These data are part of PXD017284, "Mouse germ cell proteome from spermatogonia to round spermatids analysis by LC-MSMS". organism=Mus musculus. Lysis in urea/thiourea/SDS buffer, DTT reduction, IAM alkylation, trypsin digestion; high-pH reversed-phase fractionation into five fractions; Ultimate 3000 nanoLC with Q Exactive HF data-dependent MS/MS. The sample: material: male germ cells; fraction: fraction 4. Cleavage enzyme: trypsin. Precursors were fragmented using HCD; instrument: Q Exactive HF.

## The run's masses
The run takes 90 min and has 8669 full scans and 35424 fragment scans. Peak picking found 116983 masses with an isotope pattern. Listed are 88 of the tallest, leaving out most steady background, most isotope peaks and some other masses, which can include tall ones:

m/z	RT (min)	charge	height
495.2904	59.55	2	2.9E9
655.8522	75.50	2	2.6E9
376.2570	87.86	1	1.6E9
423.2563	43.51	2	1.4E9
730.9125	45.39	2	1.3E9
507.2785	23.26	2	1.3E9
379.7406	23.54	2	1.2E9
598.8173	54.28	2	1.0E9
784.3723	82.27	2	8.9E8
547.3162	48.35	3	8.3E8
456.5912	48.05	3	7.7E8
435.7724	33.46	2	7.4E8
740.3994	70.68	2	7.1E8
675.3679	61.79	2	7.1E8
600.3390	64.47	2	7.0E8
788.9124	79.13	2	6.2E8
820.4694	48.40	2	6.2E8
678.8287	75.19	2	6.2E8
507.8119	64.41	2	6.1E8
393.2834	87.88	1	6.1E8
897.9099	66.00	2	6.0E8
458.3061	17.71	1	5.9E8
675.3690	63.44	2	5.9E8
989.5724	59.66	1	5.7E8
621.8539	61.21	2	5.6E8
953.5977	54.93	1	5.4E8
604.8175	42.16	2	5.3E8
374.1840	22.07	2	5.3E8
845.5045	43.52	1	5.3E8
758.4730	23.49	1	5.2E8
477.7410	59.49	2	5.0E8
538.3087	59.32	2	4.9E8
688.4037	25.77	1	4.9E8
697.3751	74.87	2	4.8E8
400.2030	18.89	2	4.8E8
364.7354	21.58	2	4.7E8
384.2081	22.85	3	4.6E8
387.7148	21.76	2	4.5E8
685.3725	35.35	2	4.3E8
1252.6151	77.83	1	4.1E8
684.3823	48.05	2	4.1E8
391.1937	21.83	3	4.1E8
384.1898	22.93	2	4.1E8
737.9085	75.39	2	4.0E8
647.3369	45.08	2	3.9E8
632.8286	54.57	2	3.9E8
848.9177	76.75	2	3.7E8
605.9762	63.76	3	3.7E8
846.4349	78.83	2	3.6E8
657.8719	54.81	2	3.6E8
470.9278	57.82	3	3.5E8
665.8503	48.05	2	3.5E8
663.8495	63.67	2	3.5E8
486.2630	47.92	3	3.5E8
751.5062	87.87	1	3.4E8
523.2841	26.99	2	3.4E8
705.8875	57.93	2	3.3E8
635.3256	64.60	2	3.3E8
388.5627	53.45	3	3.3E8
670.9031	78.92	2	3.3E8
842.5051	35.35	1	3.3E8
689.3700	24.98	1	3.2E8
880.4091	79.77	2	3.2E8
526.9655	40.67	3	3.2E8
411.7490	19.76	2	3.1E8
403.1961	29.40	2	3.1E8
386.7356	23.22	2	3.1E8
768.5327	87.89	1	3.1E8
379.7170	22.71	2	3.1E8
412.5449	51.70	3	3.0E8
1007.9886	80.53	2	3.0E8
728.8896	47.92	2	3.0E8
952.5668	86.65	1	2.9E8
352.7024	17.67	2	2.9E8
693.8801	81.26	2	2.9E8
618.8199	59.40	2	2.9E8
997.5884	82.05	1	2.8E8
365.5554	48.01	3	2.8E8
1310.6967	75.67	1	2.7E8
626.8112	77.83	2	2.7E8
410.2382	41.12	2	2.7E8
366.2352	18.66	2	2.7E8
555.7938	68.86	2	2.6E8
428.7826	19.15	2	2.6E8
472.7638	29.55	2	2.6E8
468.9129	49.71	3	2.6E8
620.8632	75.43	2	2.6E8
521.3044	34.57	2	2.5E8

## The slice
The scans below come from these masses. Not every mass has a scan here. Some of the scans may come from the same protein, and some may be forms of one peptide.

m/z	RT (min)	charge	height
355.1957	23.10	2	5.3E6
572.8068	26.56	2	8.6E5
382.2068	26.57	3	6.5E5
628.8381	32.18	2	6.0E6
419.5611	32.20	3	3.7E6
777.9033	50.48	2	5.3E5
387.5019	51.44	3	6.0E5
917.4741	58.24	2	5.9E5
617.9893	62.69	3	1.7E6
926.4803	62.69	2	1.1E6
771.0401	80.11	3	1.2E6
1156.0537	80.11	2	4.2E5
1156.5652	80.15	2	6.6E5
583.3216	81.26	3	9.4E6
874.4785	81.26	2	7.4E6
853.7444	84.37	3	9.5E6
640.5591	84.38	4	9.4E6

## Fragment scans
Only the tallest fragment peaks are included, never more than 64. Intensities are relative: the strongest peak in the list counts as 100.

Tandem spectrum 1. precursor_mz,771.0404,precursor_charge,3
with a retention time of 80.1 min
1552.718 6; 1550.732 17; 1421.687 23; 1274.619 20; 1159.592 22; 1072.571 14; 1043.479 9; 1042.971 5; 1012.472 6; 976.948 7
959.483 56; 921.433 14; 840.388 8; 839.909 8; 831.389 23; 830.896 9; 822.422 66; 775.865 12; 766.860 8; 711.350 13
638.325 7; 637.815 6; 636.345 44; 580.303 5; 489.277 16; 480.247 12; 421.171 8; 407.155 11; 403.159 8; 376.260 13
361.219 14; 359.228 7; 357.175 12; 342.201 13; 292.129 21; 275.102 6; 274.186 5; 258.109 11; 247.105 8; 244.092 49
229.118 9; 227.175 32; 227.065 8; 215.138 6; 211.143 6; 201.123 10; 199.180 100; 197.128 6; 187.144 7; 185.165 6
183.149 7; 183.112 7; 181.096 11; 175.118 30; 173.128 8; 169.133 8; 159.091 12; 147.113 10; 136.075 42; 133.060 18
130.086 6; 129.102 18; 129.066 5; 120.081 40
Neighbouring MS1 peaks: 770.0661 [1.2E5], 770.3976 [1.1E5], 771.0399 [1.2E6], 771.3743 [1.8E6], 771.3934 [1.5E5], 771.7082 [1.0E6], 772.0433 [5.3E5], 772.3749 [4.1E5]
Rank 1: LLDQYQEFDSLHWFQSVR, 99%
Protein: WASH complex subunit 4 (Washc4, Q3UMB9)
Labelled peaks:
y(1)	175.118
y(2)	274.186
y(3)	361.219
y(4)	489.277
y(5)	636.345
y(6)	822.422
y(7)	959.483
y(7)++	480.247
y(8)	1072.571
y(9)	1159.592
y(9)++	580.303
y(10)	1274.619
y(10)++	637.815
y(11)	1421.687
y(11)++	711.350
y(12)	1550.732
y(12)++	775.865
y(14)++	921.433
y(16)++	1042.971
b(2)	227.175
b(3)	342.201
y(12)-H2O++	766.860
y(13)-H2O++	830.896
y(13)-NH3++	831.389
y(15)-NH3++	976.948
a(2)	199.180
int(SL-CO)	173.128
int(SL-H2O)	183.112
int(SL)	201.123
int(LD)	229.118
int(DQ)	244.092
int(QE)	258.109
int(QY)	292.129
int(LDQ)	357.175
int(YQE-H2O)	403.159
int(DQY)	407.155
int(YQE)	421.171
imm F	120.081
imm Y	136.075
imm W	159.091
y(16)++ M+1	1043.479

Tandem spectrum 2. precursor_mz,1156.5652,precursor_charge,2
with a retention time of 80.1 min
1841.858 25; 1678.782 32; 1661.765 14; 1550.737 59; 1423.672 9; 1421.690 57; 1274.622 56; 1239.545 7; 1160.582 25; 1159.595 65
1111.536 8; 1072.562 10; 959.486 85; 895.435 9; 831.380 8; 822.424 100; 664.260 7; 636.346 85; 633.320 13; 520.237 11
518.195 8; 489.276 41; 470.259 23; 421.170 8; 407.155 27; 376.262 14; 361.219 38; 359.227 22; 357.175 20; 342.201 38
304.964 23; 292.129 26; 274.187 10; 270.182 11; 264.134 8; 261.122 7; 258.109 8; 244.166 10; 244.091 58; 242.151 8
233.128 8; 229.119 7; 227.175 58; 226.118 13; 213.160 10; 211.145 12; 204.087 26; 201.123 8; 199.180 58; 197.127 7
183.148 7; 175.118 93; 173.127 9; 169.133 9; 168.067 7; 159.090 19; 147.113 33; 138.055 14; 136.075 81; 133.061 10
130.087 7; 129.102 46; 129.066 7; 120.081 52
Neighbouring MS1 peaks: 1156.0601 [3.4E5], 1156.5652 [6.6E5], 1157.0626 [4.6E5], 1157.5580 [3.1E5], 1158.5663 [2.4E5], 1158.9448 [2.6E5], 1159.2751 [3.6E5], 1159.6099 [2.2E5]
Rank 1: LLDQYQEFDSLHWFQSVR with an M+1 precursor, 90%
Protein: WASH complex subunit 4 (Washc4, Q3UMB9)
Labelled peaks:
y(1)	175.118
y(2)	274.187
y(3)	361.219
y(4)	489.276
y(5)	636.346
y(6)	822.424
y(7)	959.486
y(8)	1072.562
y(9)	1159.595
y(10)	1274.622
y(11)	1421.690
y(12)	1550.737
y(13)	1678.782
y(14)	1841.858
b(2)	227.175
b(3)	342.201
b(4)	470.259
b(5)	633.320
b(10)	1239.545
y(13)-NH3	1661.765
y(13)-NH3++	831.380
a(2)	199.180
int(SL-CO)	173.127
int(SL)	201.123
int(LD)	229.119
int(DQ)	244.091
int(QE)	258.109
int(QY-CO)	264.134
int(QY)	292.129
int(LDQ)	357.175
int(DQY)	407.155
int(YQE)	421.170
int(LDQY)	520.237
imm F	120.081
imm Y	136.075
imm W	159.090

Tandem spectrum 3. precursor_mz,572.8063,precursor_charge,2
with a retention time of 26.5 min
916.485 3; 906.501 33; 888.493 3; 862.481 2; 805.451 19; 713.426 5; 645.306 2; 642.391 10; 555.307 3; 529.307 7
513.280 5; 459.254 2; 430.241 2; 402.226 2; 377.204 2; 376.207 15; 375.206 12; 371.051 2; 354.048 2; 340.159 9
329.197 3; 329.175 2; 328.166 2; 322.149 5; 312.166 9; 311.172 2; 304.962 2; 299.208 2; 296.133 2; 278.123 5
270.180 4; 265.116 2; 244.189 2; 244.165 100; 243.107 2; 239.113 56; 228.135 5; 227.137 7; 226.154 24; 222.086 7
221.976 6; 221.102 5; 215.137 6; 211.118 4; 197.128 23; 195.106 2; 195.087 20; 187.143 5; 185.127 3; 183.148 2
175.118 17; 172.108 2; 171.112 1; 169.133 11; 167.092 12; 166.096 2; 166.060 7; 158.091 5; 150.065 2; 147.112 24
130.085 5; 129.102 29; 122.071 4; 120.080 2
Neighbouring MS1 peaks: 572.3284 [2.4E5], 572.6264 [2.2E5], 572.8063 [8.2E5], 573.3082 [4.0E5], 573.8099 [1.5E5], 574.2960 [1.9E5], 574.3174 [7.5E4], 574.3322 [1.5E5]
Rank 1: THTYIVTPGR, 99%
Protein: RNA-binding protein MEX3D (Mex3d, Q3UE17)
Labelled peaks:
y(1)	175.118
y(4)	430.241
y(5)	529.307
y(6)	642.391
y(7)	805.451
y(8)	906.501
b(2)	239.113
b(3)	340.159
y(1)-NH3	158.091
y(8)-H2O	888.493
y(9)-H2O++	513.280
b(2)-H2O	221.102
b(3)-H2O	322.149
a(2)	211.118
a(3)	312.166

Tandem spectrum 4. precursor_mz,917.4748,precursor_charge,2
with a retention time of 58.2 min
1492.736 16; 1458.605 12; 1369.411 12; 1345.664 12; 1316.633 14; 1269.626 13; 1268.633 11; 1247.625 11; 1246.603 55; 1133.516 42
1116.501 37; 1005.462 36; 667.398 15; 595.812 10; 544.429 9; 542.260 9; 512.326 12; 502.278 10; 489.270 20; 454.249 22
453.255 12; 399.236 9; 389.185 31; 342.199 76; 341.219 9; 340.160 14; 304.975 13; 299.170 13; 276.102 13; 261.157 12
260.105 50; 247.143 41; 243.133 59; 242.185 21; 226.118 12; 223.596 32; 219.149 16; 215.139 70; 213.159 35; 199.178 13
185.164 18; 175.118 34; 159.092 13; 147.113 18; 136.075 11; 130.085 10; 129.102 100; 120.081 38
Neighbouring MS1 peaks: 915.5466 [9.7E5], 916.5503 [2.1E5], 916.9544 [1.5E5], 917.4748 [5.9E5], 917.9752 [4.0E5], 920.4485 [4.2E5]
Rank 1: EIVFVIQSQSNSFHAK, 98%
Protein: Beta-1,3-glucosyltransferase (B3glct, Q8BHT6)
Labelled peaks:
y(1)	147.113
y(4)	502.278
y(9)	1005.462
y(10)	1133.516
y(11)	1246.603
y(12)	1345.664
y(13)	1492.736
b(2)	243.133
b(3)	342.199
b(4)	489.270
y(1)-H2O	129.102
y(1)-NH3	130.085
y(10)-NH3	1116.501
a(2)	215.139
int(IV-CO)	185.164
int(IV)	213.159
int(VF-CO)	219.149
int(VF)	247.143
imm F	120.081

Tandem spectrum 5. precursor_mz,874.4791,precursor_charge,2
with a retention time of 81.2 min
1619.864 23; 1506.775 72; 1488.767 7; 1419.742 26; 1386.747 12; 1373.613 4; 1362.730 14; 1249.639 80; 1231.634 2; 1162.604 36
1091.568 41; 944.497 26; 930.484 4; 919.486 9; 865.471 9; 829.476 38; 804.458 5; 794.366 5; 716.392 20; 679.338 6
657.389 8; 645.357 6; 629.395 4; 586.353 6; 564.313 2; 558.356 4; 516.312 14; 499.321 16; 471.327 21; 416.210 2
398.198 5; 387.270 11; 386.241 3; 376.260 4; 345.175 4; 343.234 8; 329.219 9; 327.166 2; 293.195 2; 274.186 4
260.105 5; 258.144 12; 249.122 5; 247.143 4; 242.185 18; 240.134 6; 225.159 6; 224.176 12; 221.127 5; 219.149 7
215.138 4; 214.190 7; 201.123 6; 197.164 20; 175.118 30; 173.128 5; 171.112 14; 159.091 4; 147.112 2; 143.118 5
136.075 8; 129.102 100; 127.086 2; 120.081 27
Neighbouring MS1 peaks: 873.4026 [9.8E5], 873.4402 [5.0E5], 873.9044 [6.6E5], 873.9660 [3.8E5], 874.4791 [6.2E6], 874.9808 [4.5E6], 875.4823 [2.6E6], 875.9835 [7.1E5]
Rank 1: KLSGLSAFDIAEELVR, 99%
Protein: Methyl-CpG-binding domain protein 3 (Mbd3, Q9Z2D8)
Labelled peaks:
y(1)	175.118
y(2)	274.186
y(3)	387.270
y(4)	516.312
y(5)	645.357
y(6)	716.392
y(7)	829.476
y(8)	944.497
y(9)	1091.568
y(10)	1162.604
y(11)	1249.639
y(12)	1362.730
y(13)	1419.742
y(14)	1506.775
y(15)	1619.864
b(2)	242.185
b(3)	329.219
b(4)	386.241
b(5)	499.321
b(6)	586.353
b(7)	657.389
b(8)	804.458
b(9)	919.486
y(11)-H2O	1231.634
y(14)-H2O	1488.767
b(2)-H2O	224.176
b(2)-NH3	225.159
a(2)	214.190
a(5)	471.327
a(6)	558.356
a(7)	629.395
precursor-H2O++	865.471
int(GL-CO)	143.118
int(GL)	171.112
int(LS-CO)	173.128
int(LS)	201.123
int(LSG-H2O)	240.134
int(LSG)	258.144
int(SGLS)	345.175
imm F	120.081

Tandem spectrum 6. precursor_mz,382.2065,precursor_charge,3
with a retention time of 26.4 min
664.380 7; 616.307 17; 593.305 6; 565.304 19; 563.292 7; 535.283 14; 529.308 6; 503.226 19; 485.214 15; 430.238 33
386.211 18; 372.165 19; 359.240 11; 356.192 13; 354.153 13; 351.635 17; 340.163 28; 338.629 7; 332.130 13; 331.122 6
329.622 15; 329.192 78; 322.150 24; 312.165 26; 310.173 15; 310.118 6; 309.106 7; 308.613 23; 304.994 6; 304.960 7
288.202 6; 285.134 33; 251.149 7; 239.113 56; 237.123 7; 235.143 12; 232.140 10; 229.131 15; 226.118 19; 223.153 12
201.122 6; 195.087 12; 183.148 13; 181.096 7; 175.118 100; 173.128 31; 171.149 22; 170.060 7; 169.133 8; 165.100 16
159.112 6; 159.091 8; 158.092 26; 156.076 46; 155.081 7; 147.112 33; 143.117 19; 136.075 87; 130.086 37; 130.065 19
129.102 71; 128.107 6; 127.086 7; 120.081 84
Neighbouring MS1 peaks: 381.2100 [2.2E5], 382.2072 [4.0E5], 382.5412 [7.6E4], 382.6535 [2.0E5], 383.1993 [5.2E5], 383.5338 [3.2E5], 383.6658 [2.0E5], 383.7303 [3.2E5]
The same neutral mass as scan 3, at another charge and at about the same time. The peaks in common include that scan's b(2), b(3), y(1), y(4) and y(5).
Rank 1: THTYIVTPGR, 99%
Protein: RNA-binding protein MEX3D (Mex3d, Q3UE17)
Labelled peaks:
y(1)	175.118
y(2)	232.140
y(3)	329.192
y(3)++	165.100
y(4)	430.238
y(5)	529.308
b(2)	239.113
b(3)	340.163
b(4)	503.226
b(5)	616.307
y(1)-NH3	158.092
b(3)-H2O	322.150
b(4)-H2O	485.214
a(3)	312.165
int(PG-CO)	127.086
int(PG)	155.081
int(VT-CO)	173.128
int(VT)	201.122
imm Y	136.075

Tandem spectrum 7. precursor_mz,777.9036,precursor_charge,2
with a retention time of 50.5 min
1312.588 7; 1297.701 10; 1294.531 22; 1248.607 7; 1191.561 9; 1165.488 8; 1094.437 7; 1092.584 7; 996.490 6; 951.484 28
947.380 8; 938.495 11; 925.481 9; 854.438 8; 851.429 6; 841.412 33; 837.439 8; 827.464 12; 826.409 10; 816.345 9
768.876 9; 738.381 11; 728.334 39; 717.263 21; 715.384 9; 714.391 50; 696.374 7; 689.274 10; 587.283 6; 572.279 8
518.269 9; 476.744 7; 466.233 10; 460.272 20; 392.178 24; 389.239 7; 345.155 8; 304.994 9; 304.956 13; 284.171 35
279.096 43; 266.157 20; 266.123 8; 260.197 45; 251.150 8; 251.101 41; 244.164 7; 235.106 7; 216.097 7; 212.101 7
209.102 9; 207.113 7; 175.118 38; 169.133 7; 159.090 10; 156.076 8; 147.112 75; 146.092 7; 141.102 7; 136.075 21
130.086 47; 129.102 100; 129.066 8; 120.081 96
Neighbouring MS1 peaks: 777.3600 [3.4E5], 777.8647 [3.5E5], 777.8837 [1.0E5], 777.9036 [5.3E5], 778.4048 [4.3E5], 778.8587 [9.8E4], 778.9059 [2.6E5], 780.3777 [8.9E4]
Rank 1: DYLAHQIPVSFHK, 99%
Protein: Beta-1,3-glucosyltransferase (B3glct, Q8BHT6)
Labelled peaks:
y(1)	147.112
y(2)	284.171
y(4)	518.269
y(6)	714.391
y(7)	827.464
y(9)	1092.584
b(2)	279.096
b(3)	392.178
b(6)	728.334
b(7)	841.412
y(1)-H2O	129.102
y(1)-NH3	130.086
y(2)-H2O	266.157
y(6)-H2O	696.374
y(8)-NH3	938.495
a(2)	251.101
int(AH)	209.102
int(HQ)	266.123
imm F	120.081
imm Y	136.075
Looks chimeric with: FSQC[Carbamidomethyl]GHVMFAEIK (2+), giving b(2) 235.106, y(2) 260.197, y(3) 389.239, y(4) 460.272, y(6) 738.381, b(7) 816.345, b(8) 947.380, b(10) 1165.488, y(10) 1191.561, b(11) 1294.531

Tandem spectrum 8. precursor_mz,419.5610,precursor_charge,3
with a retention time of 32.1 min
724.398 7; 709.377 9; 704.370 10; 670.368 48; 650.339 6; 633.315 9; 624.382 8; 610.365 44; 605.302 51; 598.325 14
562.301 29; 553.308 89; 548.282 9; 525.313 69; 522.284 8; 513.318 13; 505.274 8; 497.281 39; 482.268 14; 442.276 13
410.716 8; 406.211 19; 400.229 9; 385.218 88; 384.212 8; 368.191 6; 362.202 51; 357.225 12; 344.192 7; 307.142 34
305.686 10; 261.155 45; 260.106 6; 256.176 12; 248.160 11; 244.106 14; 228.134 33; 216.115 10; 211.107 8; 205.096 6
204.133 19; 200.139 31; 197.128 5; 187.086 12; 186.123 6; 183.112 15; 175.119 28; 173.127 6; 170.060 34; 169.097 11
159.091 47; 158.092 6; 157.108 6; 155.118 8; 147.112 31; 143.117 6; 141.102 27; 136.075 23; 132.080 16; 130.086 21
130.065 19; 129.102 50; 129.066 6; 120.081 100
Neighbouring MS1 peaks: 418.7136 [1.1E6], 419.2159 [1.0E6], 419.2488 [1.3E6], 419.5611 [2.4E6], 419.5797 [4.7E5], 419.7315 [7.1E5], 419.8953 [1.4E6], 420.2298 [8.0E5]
Rank 1: RVEPAVGWTGGK, 99%
Protein: Cleavage and polyadenylation specificity factor subunit 1 (Cpsf1, Q9EPU4)
Labelled peaks:
y(1)	147.112
y(2)	204.133
y(3)	261.155
y(4)	362.202
y(5)	548.282
y(6)	605.302
y(7)	704.370
b(2)	256.176
b(3)	385.218
b(4)	482.268
b(5)	553.308
y(1)-H2O	129.102
y(1)-NH3	130.086
y(2)-H2O	186.123
y(4)-H2O	344.192
b(2)-NH3++	120.081
b(3)-NH3	368.191
a(3)	357.225
a(5)	525.313
int(PA-CO)	141.102
int(PA)	169.097
int(GW-CO)	216.115
int(AVG)	228.134
int(GW)	244.106
imm W	159.091

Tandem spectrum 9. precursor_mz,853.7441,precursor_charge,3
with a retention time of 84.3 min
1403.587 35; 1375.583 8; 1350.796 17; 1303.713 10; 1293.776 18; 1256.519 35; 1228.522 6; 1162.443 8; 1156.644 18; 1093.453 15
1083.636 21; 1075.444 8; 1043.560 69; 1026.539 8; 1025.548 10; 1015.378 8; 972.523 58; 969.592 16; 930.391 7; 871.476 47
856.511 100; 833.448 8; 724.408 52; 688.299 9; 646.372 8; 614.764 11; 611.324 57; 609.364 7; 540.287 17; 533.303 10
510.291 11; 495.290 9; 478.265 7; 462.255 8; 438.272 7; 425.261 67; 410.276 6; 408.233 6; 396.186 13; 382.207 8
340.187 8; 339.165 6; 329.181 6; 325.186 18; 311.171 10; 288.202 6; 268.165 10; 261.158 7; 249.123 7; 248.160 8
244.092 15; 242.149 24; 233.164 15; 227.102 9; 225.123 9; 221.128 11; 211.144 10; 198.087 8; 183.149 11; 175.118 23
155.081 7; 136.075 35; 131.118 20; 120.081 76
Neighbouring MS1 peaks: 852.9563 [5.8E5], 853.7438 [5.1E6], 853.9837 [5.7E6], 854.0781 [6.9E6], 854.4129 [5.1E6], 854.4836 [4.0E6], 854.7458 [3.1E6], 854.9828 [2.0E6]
Rank 1: LQEGYDHSYYFIATFIADHIR, 99%
Protein: S-formylglutathione hydrolase (Esd, Q9R0P3)
Labelled peaks:
y(1)	175.118
y(2)	288.202
y(3)	425.261
y(4)	540.287
y(5)	611.324
y(6)	724.408
y(7)	871.476
y(8)	972.523
y(9)	1043.560
y(10)	1156.644
y(11)	1303.713
b(2)	242.149
b(8)	930.391
b(9)	1093.453
b(10)	1256.519
b(11)	1403.587
y(3)-NH3	408.233
y(9)-H2O	1025.548
y(9)-NH3	1026.539
b(2)-NH3	225.123
b(9)-H2O	1075.444
a(10)	1228.522
a(11)	1375.583
int(TF-CO)	221.128
int(FI-CO)	233.164
int(TF)	249.123
int(FI)	261.158
imm F	120.081
imm Y	136.075
Looks chimeric with: EGGLGPLNIPLLADVTK (2+), giving b(3) 244.092, y(2) 248.160, y(4) 462.255, y(6) 646.372, y(8) 856.511, y(9) 969.592, y(10) 1083.636, y(12) 1293.776, y(13) 1350.796

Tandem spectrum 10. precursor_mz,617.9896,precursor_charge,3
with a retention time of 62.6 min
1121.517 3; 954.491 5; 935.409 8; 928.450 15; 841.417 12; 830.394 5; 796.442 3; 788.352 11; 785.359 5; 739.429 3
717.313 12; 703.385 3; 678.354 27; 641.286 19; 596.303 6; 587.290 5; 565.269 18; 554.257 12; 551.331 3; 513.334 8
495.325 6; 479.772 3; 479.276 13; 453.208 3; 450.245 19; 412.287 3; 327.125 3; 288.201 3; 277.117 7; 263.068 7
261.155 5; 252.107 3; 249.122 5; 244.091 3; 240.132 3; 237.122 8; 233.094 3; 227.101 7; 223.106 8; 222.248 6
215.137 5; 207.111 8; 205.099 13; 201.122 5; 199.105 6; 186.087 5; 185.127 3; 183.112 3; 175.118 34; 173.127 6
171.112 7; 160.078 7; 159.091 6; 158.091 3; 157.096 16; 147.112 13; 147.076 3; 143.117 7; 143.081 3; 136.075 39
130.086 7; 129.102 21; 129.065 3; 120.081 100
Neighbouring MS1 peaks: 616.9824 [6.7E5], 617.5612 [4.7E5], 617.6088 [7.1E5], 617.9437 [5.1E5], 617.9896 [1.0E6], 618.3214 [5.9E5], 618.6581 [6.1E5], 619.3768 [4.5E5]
Rank 1: KLGITPEGQSYLDQFR, 99%
Protein: WASH complex subunit 4 (Washc4, Q3UMB9)
Labelled peaks:
y(1)	175.118
y(3)	450.245
y(4)	565.269
y(5)	678.354
y(6)	841.417
y(7)	928.450
b(4)	412.287
b(5)	513.334
b(7)	739.429
b(8)	796.442
y(1)-NH3	158.091
b(5)-H2O	495.325
int(LG-CO)	143.117
int(LG)	171.112
int(GQ)	186.087
int(TP)	199.105
int(IT)	215.137
int(PE)	227.101
int(DQ)	244.091
imm F	120.081
imm Y	136.075

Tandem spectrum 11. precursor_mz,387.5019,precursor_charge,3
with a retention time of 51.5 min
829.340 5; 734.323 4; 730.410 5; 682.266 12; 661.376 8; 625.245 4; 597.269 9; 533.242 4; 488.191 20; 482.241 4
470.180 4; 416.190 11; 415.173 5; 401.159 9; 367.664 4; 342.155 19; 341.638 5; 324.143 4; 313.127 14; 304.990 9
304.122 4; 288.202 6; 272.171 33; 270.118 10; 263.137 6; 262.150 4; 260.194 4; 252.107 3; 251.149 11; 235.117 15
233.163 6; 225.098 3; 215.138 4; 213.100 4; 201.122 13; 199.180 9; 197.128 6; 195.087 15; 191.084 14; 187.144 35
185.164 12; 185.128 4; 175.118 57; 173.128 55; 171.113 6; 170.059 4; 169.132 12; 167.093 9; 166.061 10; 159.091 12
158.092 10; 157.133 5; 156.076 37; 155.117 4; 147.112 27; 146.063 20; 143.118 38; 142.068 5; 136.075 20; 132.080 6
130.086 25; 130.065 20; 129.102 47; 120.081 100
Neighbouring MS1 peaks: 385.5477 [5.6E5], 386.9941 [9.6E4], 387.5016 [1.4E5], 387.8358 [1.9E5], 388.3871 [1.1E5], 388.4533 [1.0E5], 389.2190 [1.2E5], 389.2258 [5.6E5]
Rank 1: MSIFGHSMGGH, 99%
Protein: S-formylglutathione hydrolase (Esd, Q9R0P3)
Labelled peaks:
y(1)	156.076
y(2)	213.100
y(3)	270.118
y(4)	401.159
y(5)	488.191
y(6)	625.245
y(6)++	313.127
y(7)	682.266
y(7)++	341.638
y(8)	829.340
y(8)++	415.173
y(2)-H2O	195.087
y(3)-H2O	252.107
y(5)-H2O	470.180
y(6)-H2O++	304.122
a(2)	191.084
int(FGH)	342.155
imm F	120.081

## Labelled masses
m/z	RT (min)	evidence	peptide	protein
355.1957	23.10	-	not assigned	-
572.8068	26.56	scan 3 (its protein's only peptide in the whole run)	THTYIVTPGR	Mex3d (rests on one peptide)
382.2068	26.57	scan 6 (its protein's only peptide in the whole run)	THTYIVTPGR	Mex3d (rests on one peptide)
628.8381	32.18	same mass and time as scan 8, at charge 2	RVEPAVGWTGGK	Cpsf1
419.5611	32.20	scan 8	RVEPAVGWTGGK	Cpsf1
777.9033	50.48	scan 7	DYLAHQIPVSFHK	B3glct
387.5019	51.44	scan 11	MSIFGHSMGGH	Esd
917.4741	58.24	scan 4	EIVFVIQSQSNSFHAK	B3glct
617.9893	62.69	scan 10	KLGITPEGQSYLDQFR	Washc4
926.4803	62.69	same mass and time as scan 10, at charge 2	KLGITPEGQSYLDQFR	Washc4
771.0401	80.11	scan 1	LLDQYQEFDSLHWFQSVR	Washc4
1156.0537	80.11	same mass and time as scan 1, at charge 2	LLDQYQEFDSLHWFQSVR	Washc4
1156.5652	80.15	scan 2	LLDQYQEFDSLHWFQSVR with an M+1 precursor	Washc4
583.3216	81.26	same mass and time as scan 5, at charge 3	KLSGLSAFDIAEELVR	Mbd3
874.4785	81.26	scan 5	KLSGLSAFDIAEELVR	Mbd3
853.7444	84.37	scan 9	LQEGYDHSYYFIATFIADHIR	Esd
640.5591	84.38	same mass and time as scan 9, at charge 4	LQEGYDHSYYFIATFIADHIR	Esd

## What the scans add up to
- Scans 1, 2 and 10: 2 peptides of WASH complex subunit 4 (Washc4, Q3UMB9). These scans cover residues 898-913 and 1060-1077 of its 1173 residues.
- Scans 4 and 7: 2 peptides of Beta-1,3-glucosyltransferase (B3glct, Q8BHT6). These scans cover residues 48-63 and 443-455 of its 489 residues.
- Scans 9 and 11: 2 peptides of S-formylglutathione hydrolase (Esd, Q9R0P3). These scans cover residues 143-153 and 254-274 of its 282 residues.